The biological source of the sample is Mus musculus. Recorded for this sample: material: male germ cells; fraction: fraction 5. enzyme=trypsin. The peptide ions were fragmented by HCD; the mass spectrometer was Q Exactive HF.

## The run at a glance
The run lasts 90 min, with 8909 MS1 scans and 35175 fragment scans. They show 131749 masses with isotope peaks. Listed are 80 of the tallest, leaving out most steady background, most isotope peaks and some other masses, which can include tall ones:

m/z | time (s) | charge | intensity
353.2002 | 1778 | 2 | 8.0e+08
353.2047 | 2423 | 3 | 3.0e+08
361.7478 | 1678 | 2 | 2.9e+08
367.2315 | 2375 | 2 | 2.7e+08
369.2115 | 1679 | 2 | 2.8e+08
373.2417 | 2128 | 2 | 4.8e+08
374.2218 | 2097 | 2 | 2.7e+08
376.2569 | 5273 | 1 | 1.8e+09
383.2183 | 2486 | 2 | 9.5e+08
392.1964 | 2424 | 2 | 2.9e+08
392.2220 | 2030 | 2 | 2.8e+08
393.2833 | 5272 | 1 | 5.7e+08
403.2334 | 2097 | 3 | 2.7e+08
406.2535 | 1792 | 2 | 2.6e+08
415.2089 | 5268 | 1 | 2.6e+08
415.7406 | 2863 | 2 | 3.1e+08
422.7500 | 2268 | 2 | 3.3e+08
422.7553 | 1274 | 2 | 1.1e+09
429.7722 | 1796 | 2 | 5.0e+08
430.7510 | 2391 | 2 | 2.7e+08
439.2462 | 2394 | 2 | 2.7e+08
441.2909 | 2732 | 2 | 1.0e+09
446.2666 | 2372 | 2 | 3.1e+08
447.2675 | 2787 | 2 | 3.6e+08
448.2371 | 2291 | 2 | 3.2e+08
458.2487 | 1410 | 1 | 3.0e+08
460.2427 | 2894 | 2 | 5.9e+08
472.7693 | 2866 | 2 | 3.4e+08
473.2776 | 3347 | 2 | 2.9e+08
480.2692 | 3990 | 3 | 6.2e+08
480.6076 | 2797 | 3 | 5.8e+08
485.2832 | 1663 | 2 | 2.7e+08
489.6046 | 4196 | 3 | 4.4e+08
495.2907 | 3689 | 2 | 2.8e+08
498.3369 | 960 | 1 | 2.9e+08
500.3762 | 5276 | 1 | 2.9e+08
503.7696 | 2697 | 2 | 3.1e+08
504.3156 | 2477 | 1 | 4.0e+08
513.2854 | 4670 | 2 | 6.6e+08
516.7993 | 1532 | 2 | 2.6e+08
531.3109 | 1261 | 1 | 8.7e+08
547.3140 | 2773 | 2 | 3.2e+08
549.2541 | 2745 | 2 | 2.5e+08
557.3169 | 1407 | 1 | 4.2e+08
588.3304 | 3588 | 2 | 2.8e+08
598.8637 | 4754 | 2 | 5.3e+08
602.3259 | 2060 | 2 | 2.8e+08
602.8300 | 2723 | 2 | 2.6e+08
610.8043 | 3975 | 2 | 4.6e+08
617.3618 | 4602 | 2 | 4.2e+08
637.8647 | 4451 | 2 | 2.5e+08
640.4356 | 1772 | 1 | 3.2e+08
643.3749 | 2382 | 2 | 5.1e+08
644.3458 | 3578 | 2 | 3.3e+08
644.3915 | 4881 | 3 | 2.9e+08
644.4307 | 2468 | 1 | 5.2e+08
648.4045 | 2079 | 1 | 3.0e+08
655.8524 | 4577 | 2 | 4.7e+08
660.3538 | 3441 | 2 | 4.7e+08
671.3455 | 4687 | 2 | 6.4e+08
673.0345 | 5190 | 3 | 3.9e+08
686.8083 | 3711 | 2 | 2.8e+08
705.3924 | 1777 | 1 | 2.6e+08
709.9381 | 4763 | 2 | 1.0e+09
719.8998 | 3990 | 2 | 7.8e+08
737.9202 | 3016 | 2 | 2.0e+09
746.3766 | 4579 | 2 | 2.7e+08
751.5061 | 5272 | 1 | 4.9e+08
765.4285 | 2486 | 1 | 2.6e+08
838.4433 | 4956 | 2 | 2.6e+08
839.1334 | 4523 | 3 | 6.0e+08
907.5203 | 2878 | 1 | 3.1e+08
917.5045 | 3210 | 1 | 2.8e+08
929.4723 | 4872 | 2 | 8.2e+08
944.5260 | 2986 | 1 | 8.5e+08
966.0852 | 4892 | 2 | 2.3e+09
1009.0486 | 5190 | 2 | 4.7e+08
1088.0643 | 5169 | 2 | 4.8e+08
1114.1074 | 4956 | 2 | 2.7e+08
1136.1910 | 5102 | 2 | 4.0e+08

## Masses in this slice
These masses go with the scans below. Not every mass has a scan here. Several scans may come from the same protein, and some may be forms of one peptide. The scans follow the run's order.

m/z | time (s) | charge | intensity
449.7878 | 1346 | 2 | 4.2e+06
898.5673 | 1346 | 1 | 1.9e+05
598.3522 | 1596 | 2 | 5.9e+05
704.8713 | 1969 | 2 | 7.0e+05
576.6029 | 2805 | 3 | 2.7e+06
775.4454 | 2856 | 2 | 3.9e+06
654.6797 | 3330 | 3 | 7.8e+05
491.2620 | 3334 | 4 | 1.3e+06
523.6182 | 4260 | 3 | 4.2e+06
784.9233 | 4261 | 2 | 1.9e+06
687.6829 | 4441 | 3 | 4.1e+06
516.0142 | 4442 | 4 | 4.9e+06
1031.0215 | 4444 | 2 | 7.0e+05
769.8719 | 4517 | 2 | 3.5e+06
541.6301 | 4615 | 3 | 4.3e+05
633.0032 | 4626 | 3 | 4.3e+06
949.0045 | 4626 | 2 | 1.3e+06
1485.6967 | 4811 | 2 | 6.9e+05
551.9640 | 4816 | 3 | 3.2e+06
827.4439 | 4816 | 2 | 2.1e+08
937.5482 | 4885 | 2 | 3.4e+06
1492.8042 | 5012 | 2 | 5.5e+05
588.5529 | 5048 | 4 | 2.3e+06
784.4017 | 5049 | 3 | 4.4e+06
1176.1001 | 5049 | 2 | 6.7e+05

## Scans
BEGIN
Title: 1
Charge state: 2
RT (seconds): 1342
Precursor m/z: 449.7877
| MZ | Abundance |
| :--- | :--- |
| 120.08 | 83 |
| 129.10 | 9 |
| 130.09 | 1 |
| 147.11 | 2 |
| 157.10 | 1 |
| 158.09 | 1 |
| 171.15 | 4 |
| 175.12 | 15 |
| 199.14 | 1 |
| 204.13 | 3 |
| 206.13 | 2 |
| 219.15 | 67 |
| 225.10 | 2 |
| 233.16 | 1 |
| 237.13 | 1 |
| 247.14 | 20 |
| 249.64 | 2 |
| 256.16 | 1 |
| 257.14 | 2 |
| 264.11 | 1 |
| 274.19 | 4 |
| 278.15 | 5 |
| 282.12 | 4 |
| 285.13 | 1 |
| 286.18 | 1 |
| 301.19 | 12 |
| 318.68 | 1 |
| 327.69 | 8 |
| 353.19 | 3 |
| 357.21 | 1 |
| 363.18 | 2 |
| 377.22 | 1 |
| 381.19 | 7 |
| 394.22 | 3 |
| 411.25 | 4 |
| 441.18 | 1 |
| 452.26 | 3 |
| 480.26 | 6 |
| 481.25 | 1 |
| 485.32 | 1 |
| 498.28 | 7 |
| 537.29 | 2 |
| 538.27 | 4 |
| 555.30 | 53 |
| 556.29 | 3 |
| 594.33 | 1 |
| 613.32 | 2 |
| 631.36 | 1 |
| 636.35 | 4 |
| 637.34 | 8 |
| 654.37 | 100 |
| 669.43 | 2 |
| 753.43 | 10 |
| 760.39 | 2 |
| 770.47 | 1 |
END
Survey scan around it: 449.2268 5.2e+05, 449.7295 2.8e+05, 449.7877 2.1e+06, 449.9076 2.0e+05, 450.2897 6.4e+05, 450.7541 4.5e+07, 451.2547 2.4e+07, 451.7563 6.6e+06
Annotation:
129.10 → y1-H2O
130.09 → y1-NH3
147.11 → y1
204.13 → y2
301.19 → y3
669.43 → y7
770.47 → y8
Match: KTIAALPGK
How sure: 90%
From: Protein deacetylase HDAC6 (Hdac6, Q9Z2V5)
Looks chimeric with: FVVGSHVR/2 at m/z 450.75, with y1 175.12, b2 247.14, y2 274.19, y3 411.25, y4 498.28, y5 555.30, y6 654.37, y7 753.43

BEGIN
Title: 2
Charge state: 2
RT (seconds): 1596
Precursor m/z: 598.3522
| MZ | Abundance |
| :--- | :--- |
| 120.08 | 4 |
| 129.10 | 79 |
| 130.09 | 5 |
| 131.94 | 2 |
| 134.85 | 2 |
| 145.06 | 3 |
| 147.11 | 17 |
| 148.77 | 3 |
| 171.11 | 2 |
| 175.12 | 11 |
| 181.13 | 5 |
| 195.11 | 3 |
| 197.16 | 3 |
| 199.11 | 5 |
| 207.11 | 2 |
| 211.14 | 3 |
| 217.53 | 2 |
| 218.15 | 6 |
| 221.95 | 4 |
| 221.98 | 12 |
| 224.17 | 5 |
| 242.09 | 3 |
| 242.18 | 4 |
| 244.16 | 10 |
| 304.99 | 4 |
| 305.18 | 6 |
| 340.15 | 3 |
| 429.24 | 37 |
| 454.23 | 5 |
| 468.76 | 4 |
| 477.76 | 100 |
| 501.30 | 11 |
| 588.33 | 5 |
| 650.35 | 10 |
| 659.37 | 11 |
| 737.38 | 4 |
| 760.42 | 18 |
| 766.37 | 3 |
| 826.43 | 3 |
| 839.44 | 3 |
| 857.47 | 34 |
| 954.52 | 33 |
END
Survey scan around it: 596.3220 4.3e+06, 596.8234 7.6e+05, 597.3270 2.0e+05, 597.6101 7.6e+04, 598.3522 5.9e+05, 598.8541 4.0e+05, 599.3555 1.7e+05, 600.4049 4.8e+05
Annotation:
129.10 → y1-H2O
130.09 → y1-NH3
147.11 → y1
171.11 → internal-PT-CO
195.11 → internal-PP
199.11 → internal-PT
211.14 → internal-LP
218.15 → y2
224.17 → b2-H2O
242.18 → b2
305.18 → y3
429.24 → y9++
454.23 → internal-PPTAS
468.76 → y10-H2O++
477.76 → y10++
501.30 → y5
588.33 → y6
659.37 → y7
760.42 → y8
857.47 → y9
954.52 → y10
Match: KLPPTASPVSAK
How sure: 99%
From: Protein deacetylase HDAC6 (Hdac6, Q9Z2V5)

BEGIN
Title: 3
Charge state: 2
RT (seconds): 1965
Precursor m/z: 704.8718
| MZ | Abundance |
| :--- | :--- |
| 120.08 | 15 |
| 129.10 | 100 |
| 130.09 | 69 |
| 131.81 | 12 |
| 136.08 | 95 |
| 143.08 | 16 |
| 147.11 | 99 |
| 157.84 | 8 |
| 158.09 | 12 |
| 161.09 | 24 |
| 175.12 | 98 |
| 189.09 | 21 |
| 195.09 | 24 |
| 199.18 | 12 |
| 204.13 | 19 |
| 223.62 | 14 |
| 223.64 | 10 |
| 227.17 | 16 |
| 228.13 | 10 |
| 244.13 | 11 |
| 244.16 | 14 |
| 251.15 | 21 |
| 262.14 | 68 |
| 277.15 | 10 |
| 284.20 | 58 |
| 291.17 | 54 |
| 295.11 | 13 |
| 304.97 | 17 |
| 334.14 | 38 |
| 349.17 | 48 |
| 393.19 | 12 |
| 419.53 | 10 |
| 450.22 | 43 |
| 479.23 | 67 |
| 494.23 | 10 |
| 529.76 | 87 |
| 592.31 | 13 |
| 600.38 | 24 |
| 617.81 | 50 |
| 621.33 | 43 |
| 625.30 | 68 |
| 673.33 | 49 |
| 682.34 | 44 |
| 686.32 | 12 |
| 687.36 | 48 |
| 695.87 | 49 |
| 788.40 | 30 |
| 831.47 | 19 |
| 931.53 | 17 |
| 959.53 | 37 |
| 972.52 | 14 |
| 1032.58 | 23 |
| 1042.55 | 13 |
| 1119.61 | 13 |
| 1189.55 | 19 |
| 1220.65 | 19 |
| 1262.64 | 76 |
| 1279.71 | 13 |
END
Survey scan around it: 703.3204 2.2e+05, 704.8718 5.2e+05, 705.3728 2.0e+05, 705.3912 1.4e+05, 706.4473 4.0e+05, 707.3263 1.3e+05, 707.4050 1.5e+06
Annotation:
129.10 → y1-H2O
130.09 → y1-NH3
136.08 → imm Y
147.11 → y1
161.09 → a2
189.09 → b2
244.13 → y2-H2O
262.14 → y2
277.15 → internal-YL
334.14 → b3-H2O
349.17 → y3
450.22 → y4
621.33 → b5
695.87 → precursor-H2O++
788.40 → y7
831.47 → b7
931.53 → a8
959.53 → b8
1042.55 → b9-H2O
1220.65 → y10
1262.64 → b11
Match: STYLRPLQTSDK
How sure: 99%
From: Rho guanine nucleotide exchange factor 7 (Arhgef7, Q9ES28)

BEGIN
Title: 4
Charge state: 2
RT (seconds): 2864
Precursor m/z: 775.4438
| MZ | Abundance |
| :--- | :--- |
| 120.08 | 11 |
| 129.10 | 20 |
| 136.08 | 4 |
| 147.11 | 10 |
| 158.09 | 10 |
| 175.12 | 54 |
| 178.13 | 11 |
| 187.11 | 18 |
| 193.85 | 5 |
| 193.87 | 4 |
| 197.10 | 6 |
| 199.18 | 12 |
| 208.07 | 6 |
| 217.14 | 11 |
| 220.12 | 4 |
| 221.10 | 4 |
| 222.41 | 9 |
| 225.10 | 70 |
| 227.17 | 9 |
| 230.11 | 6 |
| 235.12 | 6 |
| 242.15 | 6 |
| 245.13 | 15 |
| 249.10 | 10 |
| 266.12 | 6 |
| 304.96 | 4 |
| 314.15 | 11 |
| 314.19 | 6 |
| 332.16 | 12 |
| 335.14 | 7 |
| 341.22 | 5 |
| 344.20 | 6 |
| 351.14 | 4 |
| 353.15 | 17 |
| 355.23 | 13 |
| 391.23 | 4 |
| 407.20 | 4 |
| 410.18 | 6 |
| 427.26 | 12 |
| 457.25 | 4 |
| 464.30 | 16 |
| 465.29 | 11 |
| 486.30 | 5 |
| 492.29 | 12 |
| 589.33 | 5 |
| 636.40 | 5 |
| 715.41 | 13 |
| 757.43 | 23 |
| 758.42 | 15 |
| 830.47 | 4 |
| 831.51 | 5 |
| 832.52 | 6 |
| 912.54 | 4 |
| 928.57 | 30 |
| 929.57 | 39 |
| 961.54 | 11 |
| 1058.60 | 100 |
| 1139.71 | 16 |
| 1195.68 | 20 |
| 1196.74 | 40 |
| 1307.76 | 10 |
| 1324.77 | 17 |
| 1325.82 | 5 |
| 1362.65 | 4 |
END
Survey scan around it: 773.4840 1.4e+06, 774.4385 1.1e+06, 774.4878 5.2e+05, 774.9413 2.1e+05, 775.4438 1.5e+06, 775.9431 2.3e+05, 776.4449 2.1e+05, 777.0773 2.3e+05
Annotation:
120.08 → imm F
158.09 → y1-NH3
175.12 → y1
199.18 → a2
227.17 → b2
344.20 → internal-PFV
355.23 → b3
464.30 → a4
486.30 → y4
492.29 → b4
589.33 → y10-H2O++
715.41 → y6
961.54 → y8
1058.60 → y9
Match: LLQHPFVTQPLTR
How sure: 98%
From: Mitogen-activated protein kinase kinase kinase kinase 3 (Map4k3, Q99JP0)

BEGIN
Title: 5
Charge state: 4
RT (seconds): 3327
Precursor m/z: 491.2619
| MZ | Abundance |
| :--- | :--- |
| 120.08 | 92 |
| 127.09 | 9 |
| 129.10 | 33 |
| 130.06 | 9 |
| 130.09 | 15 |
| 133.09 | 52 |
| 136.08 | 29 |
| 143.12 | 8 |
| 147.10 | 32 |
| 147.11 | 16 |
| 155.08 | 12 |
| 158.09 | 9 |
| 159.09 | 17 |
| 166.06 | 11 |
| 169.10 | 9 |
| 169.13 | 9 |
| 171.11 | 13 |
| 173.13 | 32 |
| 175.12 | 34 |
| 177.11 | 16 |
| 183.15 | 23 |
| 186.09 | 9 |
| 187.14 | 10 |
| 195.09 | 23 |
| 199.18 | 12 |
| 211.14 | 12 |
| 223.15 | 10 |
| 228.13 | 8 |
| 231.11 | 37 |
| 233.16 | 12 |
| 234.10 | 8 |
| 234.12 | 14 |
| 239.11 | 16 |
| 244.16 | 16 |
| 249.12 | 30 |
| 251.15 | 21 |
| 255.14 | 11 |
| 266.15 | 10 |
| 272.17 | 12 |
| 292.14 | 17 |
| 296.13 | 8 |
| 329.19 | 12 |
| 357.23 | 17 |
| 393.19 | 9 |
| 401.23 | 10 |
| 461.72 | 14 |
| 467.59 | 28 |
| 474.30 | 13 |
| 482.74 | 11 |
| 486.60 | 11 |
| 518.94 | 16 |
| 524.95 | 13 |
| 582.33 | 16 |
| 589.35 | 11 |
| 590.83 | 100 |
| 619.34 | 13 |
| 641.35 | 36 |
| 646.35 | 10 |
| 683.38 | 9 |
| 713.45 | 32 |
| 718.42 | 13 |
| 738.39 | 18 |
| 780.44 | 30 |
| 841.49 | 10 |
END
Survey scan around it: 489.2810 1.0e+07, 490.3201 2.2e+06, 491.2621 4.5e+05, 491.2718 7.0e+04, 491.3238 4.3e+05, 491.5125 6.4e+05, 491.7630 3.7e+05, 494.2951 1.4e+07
Annotation:
120.08 → imm F
158.09 → y1-NH3
175.12 → y1
249.12 → a2
255.14 → y2-NH3
272.17 → y2
292.14 → internal-PGH
296.13 → internal-GHT
329.19 → y3
393.19 → internal-PGHT
401.23 → internal-PFR
524.95 → y15+++
590.83 → y11++
641.35 → y12++
683.38 → y7
738.39 → y14++
780.44 → y8
Match: EFLPGHTPFRPPGSLGPR
How sure: 99%
From: Transport and Golgi organization protein 1 homolog (Mia3, Q8BI84)

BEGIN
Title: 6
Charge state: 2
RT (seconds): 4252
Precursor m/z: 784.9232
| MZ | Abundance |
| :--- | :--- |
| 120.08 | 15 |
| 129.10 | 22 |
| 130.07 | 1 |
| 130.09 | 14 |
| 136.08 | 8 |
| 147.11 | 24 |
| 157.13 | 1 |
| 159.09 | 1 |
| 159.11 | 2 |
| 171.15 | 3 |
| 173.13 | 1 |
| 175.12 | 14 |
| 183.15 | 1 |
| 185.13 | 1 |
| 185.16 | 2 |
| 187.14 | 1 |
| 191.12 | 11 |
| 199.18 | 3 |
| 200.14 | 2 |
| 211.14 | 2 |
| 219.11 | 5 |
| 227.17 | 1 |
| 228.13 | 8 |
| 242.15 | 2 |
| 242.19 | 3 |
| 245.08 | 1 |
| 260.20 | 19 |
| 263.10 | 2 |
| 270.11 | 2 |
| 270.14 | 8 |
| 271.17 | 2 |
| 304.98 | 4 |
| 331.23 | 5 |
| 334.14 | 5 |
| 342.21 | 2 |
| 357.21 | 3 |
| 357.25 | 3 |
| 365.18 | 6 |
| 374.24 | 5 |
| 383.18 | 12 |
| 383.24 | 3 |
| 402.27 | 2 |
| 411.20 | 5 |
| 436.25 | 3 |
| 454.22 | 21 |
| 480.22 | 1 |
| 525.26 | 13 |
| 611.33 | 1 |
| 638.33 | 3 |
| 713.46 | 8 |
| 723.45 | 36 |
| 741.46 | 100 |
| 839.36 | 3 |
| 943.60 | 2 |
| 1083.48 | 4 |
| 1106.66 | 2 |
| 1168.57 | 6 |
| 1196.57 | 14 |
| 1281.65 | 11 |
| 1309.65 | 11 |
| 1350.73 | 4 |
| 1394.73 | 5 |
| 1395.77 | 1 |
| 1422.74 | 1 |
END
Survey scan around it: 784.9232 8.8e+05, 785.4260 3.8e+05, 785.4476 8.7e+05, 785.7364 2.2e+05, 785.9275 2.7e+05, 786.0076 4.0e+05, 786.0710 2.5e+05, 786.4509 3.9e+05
Annotation:
120.08 → imm F
129.10 → y1-H2O
130.09 → y1-NH3
136.08 → imm Y
147.11 → y1
191.12 → a2
219.11 → b2
242.19 → y2-H2O
260.20 → y2
334.14 → b3
839.36 → b7
943.60 → y8
1083.48 → b9
1106.66 → y9
1168.57 → a10
1196.57 → b10
1281.65 → a11
1309.65 → b11
1350.73 → y11
1422.74 → b12
Match: AFDEYGRPFLIIK
How sure: 99%
From: T-complex protein 1 subunit epsilon (Cct5, P80316)

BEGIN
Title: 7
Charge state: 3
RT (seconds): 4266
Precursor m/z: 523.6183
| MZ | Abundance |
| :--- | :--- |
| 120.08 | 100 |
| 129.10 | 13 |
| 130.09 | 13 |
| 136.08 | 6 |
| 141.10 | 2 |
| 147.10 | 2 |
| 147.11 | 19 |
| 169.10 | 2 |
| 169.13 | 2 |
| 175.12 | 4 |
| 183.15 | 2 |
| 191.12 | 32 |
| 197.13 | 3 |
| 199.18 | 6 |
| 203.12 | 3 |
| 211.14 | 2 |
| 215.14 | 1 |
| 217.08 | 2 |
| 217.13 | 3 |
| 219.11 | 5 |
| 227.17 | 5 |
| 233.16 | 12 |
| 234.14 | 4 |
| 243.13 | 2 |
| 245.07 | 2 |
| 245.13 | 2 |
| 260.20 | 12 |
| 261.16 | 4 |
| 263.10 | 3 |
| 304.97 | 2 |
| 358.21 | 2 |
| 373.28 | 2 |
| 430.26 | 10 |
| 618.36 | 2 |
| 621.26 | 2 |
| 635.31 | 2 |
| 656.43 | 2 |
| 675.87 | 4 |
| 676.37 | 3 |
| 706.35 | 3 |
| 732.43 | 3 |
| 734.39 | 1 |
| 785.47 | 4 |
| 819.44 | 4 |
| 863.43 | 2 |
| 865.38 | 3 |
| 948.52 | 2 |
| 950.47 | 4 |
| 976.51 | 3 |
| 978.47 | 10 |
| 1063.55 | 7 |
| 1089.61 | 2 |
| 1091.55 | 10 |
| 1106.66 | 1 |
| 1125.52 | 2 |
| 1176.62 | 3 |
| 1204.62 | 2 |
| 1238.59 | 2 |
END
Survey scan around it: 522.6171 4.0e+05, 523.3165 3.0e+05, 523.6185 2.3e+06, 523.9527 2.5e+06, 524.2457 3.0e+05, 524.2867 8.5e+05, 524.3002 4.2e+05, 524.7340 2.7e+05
Same neutral mass as scan 6, in a different charge state and at about the same time. Recurring here: scan 6's b2, y1, y2 and y9.
Annotation:
120.08 → imm F
129.10 → y1-H2O
130.09 → y1-NH3
136.08 → imm Y
147.11 → y1
191.12 → a2
199.18 → internal-LI-CO
217.08 → internal-DE-CO
217.13 → internal-PF-CO
219.11 → b2
227.17 → internal-LI
233.16 → internal-FL-CO
245.07 → internal-DE
245.13 → internal-PF
260.20 → y2
261.16 → internal-FL
263.10 → internal-FD
358.21 → internal-PFL
373.28 → y3
618.36 → y10++
675.87 → y11++
1106.66 → y9
Match: AFDEYGRPFLIIK
How sure: 99%
From: T-complex protein 1 subunit epsilon (Cct5, P80316)

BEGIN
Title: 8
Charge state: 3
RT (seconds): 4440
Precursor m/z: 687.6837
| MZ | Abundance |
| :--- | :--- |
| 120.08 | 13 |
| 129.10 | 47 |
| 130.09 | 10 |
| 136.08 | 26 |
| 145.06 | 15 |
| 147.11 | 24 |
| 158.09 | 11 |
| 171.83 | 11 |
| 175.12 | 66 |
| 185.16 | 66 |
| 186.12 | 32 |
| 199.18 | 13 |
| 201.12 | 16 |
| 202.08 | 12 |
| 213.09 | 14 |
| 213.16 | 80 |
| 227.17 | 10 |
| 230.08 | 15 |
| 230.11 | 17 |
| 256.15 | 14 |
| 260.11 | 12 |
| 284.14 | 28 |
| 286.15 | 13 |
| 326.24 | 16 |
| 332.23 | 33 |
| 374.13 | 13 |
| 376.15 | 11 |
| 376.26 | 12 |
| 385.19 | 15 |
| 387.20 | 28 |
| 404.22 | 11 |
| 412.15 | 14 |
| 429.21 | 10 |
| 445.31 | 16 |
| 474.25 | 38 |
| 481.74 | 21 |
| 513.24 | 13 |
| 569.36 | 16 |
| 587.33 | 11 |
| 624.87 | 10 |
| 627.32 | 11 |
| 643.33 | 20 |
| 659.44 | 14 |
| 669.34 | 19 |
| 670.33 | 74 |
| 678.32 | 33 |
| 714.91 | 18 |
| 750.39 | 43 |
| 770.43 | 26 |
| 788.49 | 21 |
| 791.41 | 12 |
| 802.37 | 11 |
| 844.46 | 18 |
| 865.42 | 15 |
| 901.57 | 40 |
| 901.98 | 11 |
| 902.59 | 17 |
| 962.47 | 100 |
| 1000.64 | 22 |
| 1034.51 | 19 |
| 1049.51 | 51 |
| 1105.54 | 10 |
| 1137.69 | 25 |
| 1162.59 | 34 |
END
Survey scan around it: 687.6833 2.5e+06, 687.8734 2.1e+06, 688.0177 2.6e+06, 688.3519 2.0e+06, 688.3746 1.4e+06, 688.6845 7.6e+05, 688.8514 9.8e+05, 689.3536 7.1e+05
Annotation:
129.10 → y1-H2O
130.09 → y1-NH3
136.08 → imm Y
145.06 → b2
147.11 → y1
332.23 → y3
374.13 → b4
445.31 → y4
569.36 → y10++
624.87 → y11-NH3++
659.44 → y6
714.91 → y12++
770.43 → y13-NH3++
788.49 → y7
844.46 → y14++
865.42 → b15++
901.57 → y8
901.98 → y15++
1000.64 → y9
1137.69 → y10
Match: GSNDMQYQHVIETLIGKK
How sure: 99%
From: T-complex protein 1 subunit epsilon (Cct5, P80316)
Looks chimeric with: VLLSPDYLPAMR/2 at m/z 687.87, with y1 175.12, b2 213.16, b3 326.24, y4 474.25, y5 587.33, y6 750.39, y8 962.47, y9 1049.51, y10 1162.59

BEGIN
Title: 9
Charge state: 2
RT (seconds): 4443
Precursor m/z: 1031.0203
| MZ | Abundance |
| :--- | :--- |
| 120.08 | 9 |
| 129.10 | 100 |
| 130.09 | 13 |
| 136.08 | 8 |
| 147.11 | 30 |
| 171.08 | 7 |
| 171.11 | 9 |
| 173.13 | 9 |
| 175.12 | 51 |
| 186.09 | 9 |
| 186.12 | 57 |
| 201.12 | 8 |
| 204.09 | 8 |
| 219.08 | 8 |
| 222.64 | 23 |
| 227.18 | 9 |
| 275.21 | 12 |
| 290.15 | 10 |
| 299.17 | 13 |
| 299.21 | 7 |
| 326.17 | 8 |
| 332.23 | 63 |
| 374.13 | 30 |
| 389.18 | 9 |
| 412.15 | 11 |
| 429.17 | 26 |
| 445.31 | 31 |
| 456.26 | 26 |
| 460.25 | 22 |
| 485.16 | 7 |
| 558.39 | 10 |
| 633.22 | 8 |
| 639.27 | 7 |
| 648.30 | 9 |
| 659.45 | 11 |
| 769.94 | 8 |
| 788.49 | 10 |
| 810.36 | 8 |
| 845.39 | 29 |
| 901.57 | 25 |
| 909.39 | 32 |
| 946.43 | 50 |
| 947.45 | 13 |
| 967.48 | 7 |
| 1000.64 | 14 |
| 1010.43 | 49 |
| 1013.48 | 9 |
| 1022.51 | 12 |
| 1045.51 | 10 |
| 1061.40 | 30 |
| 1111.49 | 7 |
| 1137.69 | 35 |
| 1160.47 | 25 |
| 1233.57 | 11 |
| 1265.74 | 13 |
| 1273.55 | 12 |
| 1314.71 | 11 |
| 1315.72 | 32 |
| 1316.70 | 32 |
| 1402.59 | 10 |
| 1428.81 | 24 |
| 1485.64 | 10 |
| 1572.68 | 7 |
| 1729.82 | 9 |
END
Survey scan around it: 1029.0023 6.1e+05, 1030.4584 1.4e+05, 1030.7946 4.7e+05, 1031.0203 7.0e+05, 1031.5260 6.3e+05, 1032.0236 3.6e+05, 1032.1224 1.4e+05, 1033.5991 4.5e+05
Same neutral mass as scan 8, at another charge and at about the same time. Recurring here: scan 8's y1, y3, y4, y6, y7, y8, y9 and y10.
Annotation:
129.10 → y1-H2O
130.09 → y1-NH3
136.08 → imm Y
147.11 → y1
275.21 → y2
299.21 → internal-IGK
332.23 → y3
374.13 → b4
445.31 → y4
558.39 → y5
633.22 → b6
659.45 → y6
769.94 → y13-H2O++
788.49 → y7
901.57 → y8
1000.64 → y9
1022.51 → precursor-NH3++
1061.40 → b9
1137.69 → y10
1160.47 → b10
1265.74 → y11
1273.55 → b11
1402.59 → b12
1428.81 → y12
1485.64 → b13-H2O
1729.82 → b15
Match: GSNDMQYQHVIETLIGKK
How sure: 99%
From: T-complex protein 1 subunit epsilon (Cct5, P80316)

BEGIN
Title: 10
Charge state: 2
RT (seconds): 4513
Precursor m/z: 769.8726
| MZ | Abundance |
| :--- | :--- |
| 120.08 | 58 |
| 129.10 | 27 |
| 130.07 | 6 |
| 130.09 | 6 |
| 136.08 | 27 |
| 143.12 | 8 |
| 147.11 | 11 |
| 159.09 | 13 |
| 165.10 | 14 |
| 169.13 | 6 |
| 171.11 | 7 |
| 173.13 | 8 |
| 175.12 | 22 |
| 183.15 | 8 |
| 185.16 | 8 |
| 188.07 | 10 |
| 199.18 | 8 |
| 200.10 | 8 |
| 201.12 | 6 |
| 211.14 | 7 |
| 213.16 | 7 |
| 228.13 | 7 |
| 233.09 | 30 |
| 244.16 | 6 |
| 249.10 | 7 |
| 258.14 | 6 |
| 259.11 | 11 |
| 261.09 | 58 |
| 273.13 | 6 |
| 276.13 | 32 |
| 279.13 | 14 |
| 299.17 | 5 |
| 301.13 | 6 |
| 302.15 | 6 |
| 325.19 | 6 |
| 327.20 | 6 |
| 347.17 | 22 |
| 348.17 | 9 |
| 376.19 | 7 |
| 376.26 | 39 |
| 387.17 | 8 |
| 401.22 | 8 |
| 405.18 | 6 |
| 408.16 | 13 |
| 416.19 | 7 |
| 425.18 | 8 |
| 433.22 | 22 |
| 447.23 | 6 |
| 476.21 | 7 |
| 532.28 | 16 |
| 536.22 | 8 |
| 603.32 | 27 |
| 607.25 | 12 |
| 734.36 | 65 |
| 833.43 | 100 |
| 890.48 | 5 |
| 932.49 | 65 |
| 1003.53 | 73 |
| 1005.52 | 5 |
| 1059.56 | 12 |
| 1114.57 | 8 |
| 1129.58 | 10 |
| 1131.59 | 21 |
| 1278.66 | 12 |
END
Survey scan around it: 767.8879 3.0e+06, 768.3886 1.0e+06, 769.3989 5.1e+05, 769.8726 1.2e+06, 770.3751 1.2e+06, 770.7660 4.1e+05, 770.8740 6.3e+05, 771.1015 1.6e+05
Annotation:
120.08 → imm F
143.12 → internal-AV-CO
171.11 → internal-AV
175.12 → y1
200.10 → internal-QA
228.13 → internal-AVG
233.09 → a2
261.09 → b2
276.13 → internal-FQ
299.17 → internal-QAV
302.15 → internal-VMA
347.17 → internal-FQA
376.19 → y4
387.17 → internal-EFQ-H2O
401.22 → internal-AVVM
405.18 → internal-EFQ
408.16 → b3
416.19 → y5-NH3
433.22 → y5
476.21 → internal-EFQA
532.28 → y6
536.22 → b4
603.32 → y7
607.25 → b5
734.36 → y8
833.43 → y9
932.49 → y10
1003.53 → y11
1114.57 → y12-NH3
1131.59 → y12
1278.66 → y13
Match: MEFQAVVMAVGGGSR
How sure: 99%
From: Translation initiation factor eIF2B subunit gamma (Eif2b3, B1AUN2)

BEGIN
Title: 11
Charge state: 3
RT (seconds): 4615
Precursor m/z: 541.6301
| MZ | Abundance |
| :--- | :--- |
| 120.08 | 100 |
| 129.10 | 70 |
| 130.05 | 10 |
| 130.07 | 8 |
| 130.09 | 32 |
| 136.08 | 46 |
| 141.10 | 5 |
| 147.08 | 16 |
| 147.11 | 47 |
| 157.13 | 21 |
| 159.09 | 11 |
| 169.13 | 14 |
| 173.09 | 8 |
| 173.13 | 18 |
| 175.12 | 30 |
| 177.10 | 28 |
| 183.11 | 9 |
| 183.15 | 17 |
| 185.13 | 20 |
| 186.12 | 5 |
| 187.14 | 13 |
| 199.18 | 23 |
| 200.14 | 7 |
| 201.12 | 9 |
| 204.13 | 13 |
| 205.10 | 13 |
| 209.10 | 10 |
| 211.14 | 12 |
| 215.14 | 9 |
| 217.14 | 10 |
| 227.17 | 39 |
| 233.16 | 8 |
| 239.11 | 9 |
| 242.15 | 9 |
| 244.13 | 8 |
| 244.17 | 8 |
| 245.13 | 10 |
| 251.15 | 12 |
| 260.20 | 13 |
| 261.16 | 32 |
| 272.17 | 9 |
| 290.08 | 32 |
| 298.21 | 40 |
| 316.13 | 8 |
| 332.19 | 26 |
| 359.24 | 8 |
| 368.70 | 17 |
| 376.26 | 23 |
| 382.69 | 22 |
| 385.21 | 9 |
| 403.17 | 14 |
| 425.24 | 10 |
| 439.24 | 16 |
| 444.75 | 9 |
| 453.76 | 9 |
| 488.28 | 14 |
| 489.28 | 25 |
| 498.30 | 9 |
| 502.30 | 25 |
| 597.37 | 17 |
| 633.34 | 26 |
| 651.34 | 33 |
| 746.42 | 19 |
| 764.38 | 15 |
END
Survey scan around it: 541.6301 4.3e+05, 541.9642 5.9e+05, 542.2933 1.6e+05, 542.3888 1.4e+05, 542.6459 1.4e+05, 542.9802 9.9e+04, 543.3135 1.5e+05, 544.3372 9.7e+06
Annotation:
120.08 → imm F
129.10 → y1-H2O
130.09 → y1-NH3
147.11 → y1
177.10 → a2
186.12 → y2-H2O
204.13 → y2
205.10 → b2
242.15 → internal-GLA
244.13 → y3-NH3
261.16 → y3
332.19 → y4
382.69 → b7++
439.24 → b8++
502.30 → y6
633.34 → y7
746.42 → y8
764.38 → b7
Match: GFAHLTHLLMGLAGGK
How sure: 99%
From: Protein deacetylase HDAC6 (Hdac6, Q9Z2V5)

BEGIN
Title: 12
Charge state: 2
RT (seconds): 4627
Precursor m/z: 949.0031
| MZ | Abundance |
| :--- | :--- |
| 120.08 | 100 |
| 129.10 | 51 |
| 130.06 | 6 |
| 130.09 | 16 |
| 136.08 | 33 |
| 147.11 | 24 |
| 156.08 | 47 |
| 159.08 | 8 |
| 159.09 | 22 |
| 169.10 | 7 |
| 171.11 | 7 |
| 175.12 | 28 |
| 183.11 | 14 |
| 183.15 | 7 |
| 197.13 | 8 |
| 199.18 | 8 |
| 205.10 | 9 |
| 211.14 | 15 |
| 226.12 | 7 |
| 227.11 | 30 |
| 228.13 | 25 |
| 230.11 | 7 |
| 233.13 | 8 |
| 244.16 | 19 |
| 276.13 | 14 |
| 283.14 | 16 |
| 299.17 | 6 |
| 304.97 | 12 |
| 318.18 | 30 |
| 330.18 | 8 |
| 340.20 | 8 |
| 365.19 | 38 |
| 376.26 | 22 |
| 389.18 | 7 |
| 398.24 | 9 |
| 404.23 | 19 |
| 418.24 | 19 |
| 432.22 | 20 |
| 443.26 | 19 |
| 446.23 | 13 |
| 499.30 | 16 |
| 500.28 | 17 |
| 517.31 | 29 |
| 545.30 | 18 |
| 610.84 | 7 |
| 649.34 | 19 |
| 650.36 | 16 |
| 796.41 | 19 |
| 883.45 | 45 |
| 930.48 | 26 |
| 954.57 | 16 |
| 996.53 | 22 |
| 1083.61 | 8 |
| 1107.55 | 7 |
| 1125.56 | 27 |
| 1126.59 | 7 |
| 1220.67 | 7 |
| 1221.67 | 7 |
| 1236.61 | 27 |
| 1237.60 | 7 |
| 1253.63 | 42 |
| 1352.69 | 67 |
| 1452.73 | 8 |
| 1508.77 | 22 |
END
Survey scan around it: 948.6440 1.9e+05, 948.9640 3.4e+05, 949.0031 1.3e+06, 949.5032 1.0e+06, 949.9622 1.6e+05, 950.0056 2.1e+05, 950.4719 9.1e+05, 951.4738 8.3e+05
Annotation:
120.08 → imm F
129.10 → y1-H2O
130.09 → y1-NH3
147.11 → y1
159.08 → internal-GT
171.11 → b2
205.10 → internal-GF
228.13 → internal-VQ
276.13 → internal-GFA
318.18 → b3
418.24 → a5
446.23 → b5
517.31 → a6
545.30 → b6
649.34 → y6
796.41 → y7
883.45 → y8
996.53 → y9
1107.55 → y10-H2O
1125.56 → y10
1236.61 → y11-NH3
1253.63 → y11
1352.69 → y12
1508.77 → y14
Match: LGFAGVVQEISFGTTKDK
How sure: 99%
From: T-complex protein 1 subunit epsilon (Cct5, P80316)

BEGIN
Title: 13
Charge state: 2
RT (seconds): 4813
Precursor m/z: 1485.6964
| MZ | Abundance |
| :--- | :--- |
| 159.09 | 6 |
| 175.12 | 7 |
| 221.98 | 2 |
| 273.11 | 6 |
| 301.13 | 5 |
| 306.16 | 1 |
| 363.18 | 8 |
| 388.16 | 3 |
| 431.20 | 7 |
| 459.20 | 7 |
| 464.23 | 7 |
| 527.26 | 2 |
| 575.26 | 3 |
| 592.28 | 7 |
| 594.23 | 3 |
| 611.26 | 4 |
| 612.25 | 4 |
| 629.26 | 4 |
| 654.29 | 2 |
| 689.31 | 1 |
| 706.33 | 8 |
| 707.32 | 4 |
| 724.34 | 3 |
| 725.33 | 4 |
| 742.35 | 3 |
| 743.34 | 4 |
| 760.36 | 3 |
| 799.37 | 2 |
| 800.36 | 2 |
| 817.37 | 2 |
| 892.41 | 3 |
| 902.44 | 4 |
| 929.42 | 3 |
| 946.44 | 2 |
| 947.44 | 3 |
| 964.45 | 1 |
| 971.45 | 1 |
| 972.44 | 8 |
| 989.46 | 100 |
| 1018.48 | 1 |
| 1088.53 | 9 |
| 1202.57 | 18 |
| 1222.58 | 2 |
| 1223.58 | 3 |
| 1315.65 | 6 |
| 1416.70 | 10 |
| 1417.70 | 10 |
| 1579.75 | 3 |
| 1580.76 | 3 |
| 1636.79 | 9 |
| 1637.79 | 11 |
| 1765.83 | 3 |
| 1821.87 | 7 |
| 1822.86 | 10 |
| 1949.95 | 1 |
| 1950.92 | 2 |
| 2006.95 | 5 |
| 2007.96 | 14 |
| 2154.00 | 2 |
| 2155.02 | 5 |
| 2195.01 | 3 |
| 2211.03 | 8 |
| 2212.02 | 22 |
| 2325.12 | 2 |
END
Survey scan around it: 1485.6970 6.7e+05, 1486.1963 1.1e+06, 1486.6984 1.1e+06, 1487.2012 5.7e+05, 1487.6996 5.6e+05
Annotation:
159.09 → imm W
175.12 → y1
273.11 → b3
301.13 → internal-NW
306.16 → y2
363.18 → y3
388.16 → internal-SNW
431.20 → a4
459.20 → b4
464.23 → y4
575.26 → y5-NH3
592.28 → y5
629.26 → b6-H2O
689.31 → y6-NH3
706.33 → y6
742.35 → b7-H2O
743.34 → b7-NH3
760.36 → b7
799.37 → b8-H2O
800.36 → b8-NH3
817.37 → b8
892.41 → y7
902.44 → y16-H2O++
946.44 → b9-H2O
947.44 → b9-NH3
964.45 → b9
971.45 → y8-H2O
972.44 → y8-NH3
989.46 → y8
1088.53 → y9
1202.57 → y10
1315.65 → y11
1416.70 → y12
1417.70 → y12 M+1
1579.75 → y13
1580.76 → y13 M+1
1636.79 → y14
1637.79 → y14 M+1
1821.87 → y16
1822.86 → y16 M+1
1949.95 → y17
2006.95 → y18
2154.00 → y19
2155.02 → y19 M+1
2211.03 → y20
Match: ASNWSTIGFGQGQGYTINVPWNQTGMR
How sure: 99%
From: Protein deacetylase HDAC6 (Hdac6, Q9Z2V5)

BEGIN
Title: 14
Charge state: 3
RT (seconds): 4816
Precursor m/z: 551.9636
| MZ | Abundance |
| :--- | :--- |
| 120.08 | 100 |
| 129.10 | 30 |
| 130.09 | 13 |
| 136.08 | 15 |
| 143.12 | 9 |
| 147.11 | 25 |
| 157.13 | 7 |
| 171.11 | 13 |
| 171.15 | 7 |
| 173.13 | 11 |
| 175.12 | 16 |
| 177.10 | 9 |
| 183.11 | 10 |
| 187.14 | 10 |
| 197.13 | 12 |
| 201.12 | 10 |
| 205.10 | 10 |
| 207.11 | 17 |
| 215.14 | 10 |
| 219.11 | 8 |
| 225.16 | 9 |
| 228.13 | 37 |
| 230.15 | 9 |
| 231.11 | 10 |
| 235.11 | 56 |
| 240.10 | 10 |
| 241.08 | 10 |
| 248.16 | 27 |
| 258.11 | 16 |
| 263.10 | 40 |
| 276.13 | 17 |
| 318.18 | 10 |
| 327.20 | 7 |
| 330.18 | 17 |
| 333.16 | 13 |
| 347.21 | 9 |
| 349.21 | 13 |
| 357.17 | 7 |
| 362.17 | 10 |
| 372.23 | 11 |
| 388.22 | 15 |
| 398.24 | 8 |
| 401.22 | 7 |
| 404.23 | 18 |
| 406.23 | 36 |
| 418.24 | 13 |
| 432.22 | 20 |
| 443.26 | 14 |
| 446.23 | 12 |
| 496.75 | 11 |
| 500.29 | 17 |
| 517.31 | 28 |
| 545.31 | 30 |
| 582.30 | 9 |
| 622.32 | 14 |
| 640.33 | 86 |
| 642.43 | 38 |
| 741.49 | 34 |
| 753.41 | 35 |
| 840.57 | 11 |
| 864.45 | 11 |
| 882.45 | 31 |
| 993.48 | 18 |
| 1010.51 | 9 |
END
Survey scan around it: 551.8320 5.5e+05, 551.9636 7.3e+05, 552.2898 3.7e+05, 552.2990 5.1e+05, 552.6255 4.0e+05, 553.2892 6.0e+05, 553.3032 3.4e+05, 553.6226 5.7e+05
Against scan 12, the neutral mass is about 243.12 Da lighter. Shared peaks include scan 12's b2, b3, b6 and y1. Shifted by that mass: scan 12's y6 to 406.23 (y4 here), y8 to 640.33 (y6 here), y9 to 753.41 (y7 here), y10 to 882.45 (y8 here), y11 to 1010.51 (y9 here).
Annotation:
120.08 → imm F
129.10 → y1-H2O
130.09 → y1-NH3
143.12 → a2
147.11 → y1
171.11 → b2
173.13 → internal-IS-CO
177.10 → internal-GF-CO
183.11 → internal-IS-H2O
201.12 → internal-IS
205.10 → internal-GF
207.11 → internal-SF-CO
219.11 → internal-FA
228.13 → internal-VQ
230.15 → y2-H2O
235.11 → internal-SF
240.10 → internal-QE-H2O
248.16 → y2
258.11 → internal-QE
276.13 → internal-GFA
318.18 → b3
327.20 → internal-VVQ
333.16 → internal-GFAG
349.21 → y3
357.17 → internal-VQE
388.22 → y4-H2O
406.23 → y4
496.75 → y9-H2O++
517.31 → a6
545.31 → b6
622.32 → y6-H2O
640.33 → y6
753.41 → y7
864.45 → y8-H2O
882.45 → y8
993.48 → y9-NH3
1010.51 → y9
Match: LGFAGVVQEISFGTTK
How sure: 99%
From: T-complex protein 1 subunit epsilon (Cct5, P80316)

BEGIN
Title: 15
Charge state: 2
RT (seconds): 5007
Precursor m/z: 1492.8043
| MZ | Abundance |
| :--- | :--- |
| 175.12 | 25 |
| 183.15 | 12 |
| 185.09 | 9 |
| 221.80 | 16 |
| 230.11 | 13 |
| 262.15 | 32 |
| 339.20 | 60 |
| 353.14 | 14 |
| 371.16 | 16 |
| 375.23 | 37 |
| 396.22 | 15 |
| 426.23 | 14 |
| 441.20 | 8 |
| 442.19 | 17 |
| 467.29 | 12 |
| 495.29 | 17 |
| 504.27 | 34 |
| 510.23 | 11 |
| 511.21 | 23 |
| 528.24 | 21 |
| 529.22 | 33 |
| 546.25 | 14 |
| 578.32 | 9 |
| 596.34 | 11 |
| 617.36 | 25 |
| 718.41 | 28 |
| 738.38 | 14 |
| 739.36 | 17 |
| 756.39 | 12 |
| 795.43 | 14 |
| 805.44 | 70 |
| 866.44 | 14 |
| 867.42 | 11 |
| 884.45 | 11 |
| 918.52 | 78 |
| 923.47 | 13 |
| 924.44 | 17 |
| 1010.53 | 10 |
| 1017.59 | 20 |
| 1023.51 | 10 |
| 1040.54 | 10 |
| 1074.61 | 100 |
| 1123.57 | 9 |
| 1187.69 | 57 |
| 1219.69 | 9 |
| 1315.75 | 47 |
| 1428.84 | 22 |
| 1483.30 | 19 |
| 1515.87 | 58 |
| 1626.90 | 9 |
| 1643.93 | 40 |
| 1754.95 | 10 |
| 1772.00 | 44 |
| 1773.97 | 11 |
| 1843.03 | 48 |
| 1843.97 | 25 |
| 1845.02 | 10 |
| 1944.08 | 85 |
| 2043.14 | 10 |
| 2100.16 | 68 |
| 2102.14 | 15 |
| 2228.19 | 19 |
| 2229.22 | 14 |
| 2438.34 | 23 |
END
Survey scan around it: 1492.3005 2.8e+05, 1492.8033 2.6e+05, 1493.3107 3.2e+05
Annotation:
175.12 → y1
185.09 → internal-SP
230.11 → b2
262.15 → y2
339.20 → internal-PLQ
371.16 → b4-NH3
375.23 → y3
396.22 → internal-PLQG
426.23 → internal-SPLQ
441.20 → b5-H2O
442.19 → b5-NH3
495.29 → internal-PLQGV
504.27 → y4
528.24 → b6-H2O
529.22 → b6-NH3
546.25 → b6
596.34 → internal-PLQGVT
617.36 → y5
718.41 → y6
738.38 → b8-H2O
739.36 → b8-NH3
756.39 → b8
805.44 → y7
866.44 → b9-H2O
867.42 → b9-NH3
884.45 → b9
918.52 → y8
924.44 → b10-NH3
1017.59 → y9
1023.51 → b11-NH3
1040.54 → b11
1074.61 → y10
1123.57 → b12-H2O
1187.69 → y11
1219.69 → y23++
1315.75 → y12
1428.84 → y13
1483.30 → precursor-H2O++
1515.87 → y14
1626.90 → y15-NH3
1643.93 → y15
1754.95 → y16-NH3
1772.00 → y16
1843.03 → y17
1944.08 → y18
2043.14 → y19
2100.16 → y20
2228.19 → y21
2438.34 → y23
Match: QTTGASPLQGVTAQQSLQLGVLSTLELSR via the M+1 peak
How sure: 99%
From: Protein deacetylase HDAC6 (Hdac6, Q9Z2V5)

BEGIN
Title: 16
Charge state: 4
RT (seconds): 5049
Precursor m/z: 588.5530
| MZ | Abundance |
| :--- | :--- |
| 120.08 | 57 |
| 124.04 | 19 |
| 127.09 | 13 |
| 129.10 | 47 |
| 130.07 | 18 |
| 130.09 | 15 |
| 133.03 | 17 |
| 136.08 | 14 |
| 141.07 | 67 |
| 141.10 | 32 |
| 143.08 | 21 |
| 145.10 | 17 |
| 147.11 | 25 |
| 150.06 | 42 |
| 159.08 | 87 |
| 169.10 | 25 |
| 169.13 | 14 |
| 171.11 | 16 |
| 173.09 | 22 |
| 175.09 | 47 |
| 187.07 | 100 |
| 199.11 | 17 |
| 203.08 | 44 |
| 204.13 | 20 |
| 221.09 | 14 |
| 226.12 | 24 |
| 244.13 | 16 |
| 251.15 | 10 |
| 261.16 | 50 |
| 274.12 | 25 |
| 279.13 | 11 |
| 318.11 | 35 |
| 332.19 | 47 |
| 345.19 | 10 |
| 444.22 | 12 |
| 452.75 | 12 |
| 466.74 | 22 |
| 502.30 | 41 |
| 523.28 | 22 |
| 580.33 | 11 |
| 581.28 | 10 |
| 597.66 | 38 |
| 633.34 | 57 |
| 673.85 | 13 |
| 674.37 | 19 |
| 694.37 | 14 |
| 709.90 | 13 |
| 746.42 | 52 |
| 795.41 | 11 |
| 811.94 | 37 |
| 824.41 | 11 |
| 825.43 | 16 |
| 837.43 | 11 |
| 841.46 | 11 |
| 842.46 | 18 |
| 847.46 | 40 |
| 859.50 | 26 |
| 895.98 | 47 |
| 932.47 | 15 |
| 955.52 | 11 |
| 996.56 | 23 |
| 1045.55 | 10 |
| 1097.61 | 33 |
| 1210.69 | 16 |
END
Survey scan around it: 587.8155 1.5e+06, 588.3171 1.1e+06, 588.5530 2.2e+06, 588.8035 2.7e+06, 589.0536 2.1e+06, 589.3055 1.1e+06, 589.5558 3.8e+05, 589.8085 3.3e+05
Against scan 11, this peptide measures about 728.31 Da heavier. Recurring here: that scan's y1, y2, y3, y4, y6, y7 and y8.
Annotation:
120.08 → imm F
129.10 → y1-H2O
130.09 → y1-NH3
141.10 → internal-PA-CO
143.08 → internal-AA
145.10 → internal-AT-CO
147.11 → y1
159.08 → a2
169.10 → internal-PA
171.11 → internal-GL
173.09 → internal-AT
175.09 → internal-MA-CO
187.07 → b2
199.11 → internal-TP
203.08 → internal-MA
204.13 → y2
226.12 → internal-PAG
244.13 → y3-NH3
251.15 → internal-HL
261.16 → y3
274.12 → internal-MAA
318.11 → b3
332.19 → y4
444.22 → internal-PAGFA
502.30 → y6
581.28 → internal-PAGFAH
597.66 → y18+++
633.34 → y7
674.37 → y13++
709.90 → y14++
746.42 → y8
811.94 → y16++
847.46 → y17++
859.50 → y9
895.98 → y18++
996.56 → y10
1097.61 → y11
1210.69 → y12
Match: GEMAATPAGFAHLTHLLMGLAGGK
How sure: 99%
From: Protein deacetylase HDAC6 (Hdac6, Q9Z2V5)

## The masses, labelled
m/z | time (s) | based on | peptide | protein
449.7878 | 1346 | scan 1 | KTIAALPGK | Hdac6
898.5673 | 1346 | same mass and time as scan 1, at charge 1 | KTIAALPGK | Hdac6
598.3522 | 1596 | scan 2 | KLPPTASPVSAK | Hdac6
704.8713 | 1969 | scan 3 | STYLRPLQTSDK | Arhgef7
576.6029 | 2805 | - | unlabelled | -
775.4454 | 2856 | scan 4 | LLQHPFVTQPLTR | Map4k3
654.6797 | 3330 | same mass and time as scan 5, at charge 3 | EFLPGHTPFRPPGSLGPR | Mia3
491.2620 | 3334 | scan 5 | EFLPGHTPFRPPGSLGPR | Mia3
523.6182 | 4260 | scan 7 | AFDEYGRPFLIIK | Cct5
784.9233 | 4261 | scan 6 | AFDEYGRPFLIIK | Cct5
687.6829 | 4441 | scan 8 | GSNDMQYQHVIETLIGKK | Cct5
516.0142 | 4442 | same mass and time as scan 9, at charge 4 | GSNDMQYQHVIETLIGKK | Cct5
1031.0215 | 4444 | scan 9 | GSNDMQYQHVIETLIGKK | Cct5
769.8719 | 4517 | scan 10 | MEFQAVVMAVGGGSR | Eif2b3
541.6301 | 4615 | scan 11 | GFAHLTHLLMGLAGGK | Hdac6
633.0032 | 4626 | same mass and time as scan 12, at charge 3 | LGFAGVVQEISFGTTKDK | Cct5
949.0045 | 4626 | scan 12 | LGFAGVVQEISFGTTKDK | Cct5
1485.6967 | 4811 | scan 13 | ASNWSTIGFGQGQGYTINVPWNQTGMR | Hdac6
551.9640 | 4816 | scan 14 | LGFAGVVQEISFGTTK | Cct5
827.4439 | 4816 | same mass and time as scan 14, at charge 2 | LGFAGVVQEISFGTTK | Cct5
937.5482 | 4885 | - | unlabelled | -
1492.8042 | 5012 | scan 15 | QTTGASPLQGVTAQQSLQLGVLSTLELSR via the M+1 peak | Hdac6
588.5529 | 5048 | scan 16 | GEMAATPAGFAHLTHLLMGLAGGK | Hdac6
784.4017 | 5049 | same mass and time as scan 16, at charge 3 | GEMAATPAGFAHLTHLLMGLAGGK | Hdac6
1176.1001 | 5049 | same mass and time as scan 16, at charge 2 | GEMAATPAGFAHLTHLLMGLAGGK | Hdac6

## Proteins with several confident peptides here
- Scans 1, 2, 11, 13, 15 and 16: 6 peptides of Protein deacetylase HDAC6 (Hdac6, Q9Z2V5). These scans cover residues 288-314, 353-376, 853-864, 880-888 and 970-998 of its 1149 residues.
- Scans 6, 7, 8, 9, 12 and 14: 4 peptides of T-complex protein 1 subunit epsilon (Cct5, P80316). These scans cover residues 8-20, 353-370 and 497-514 of its 541 residues.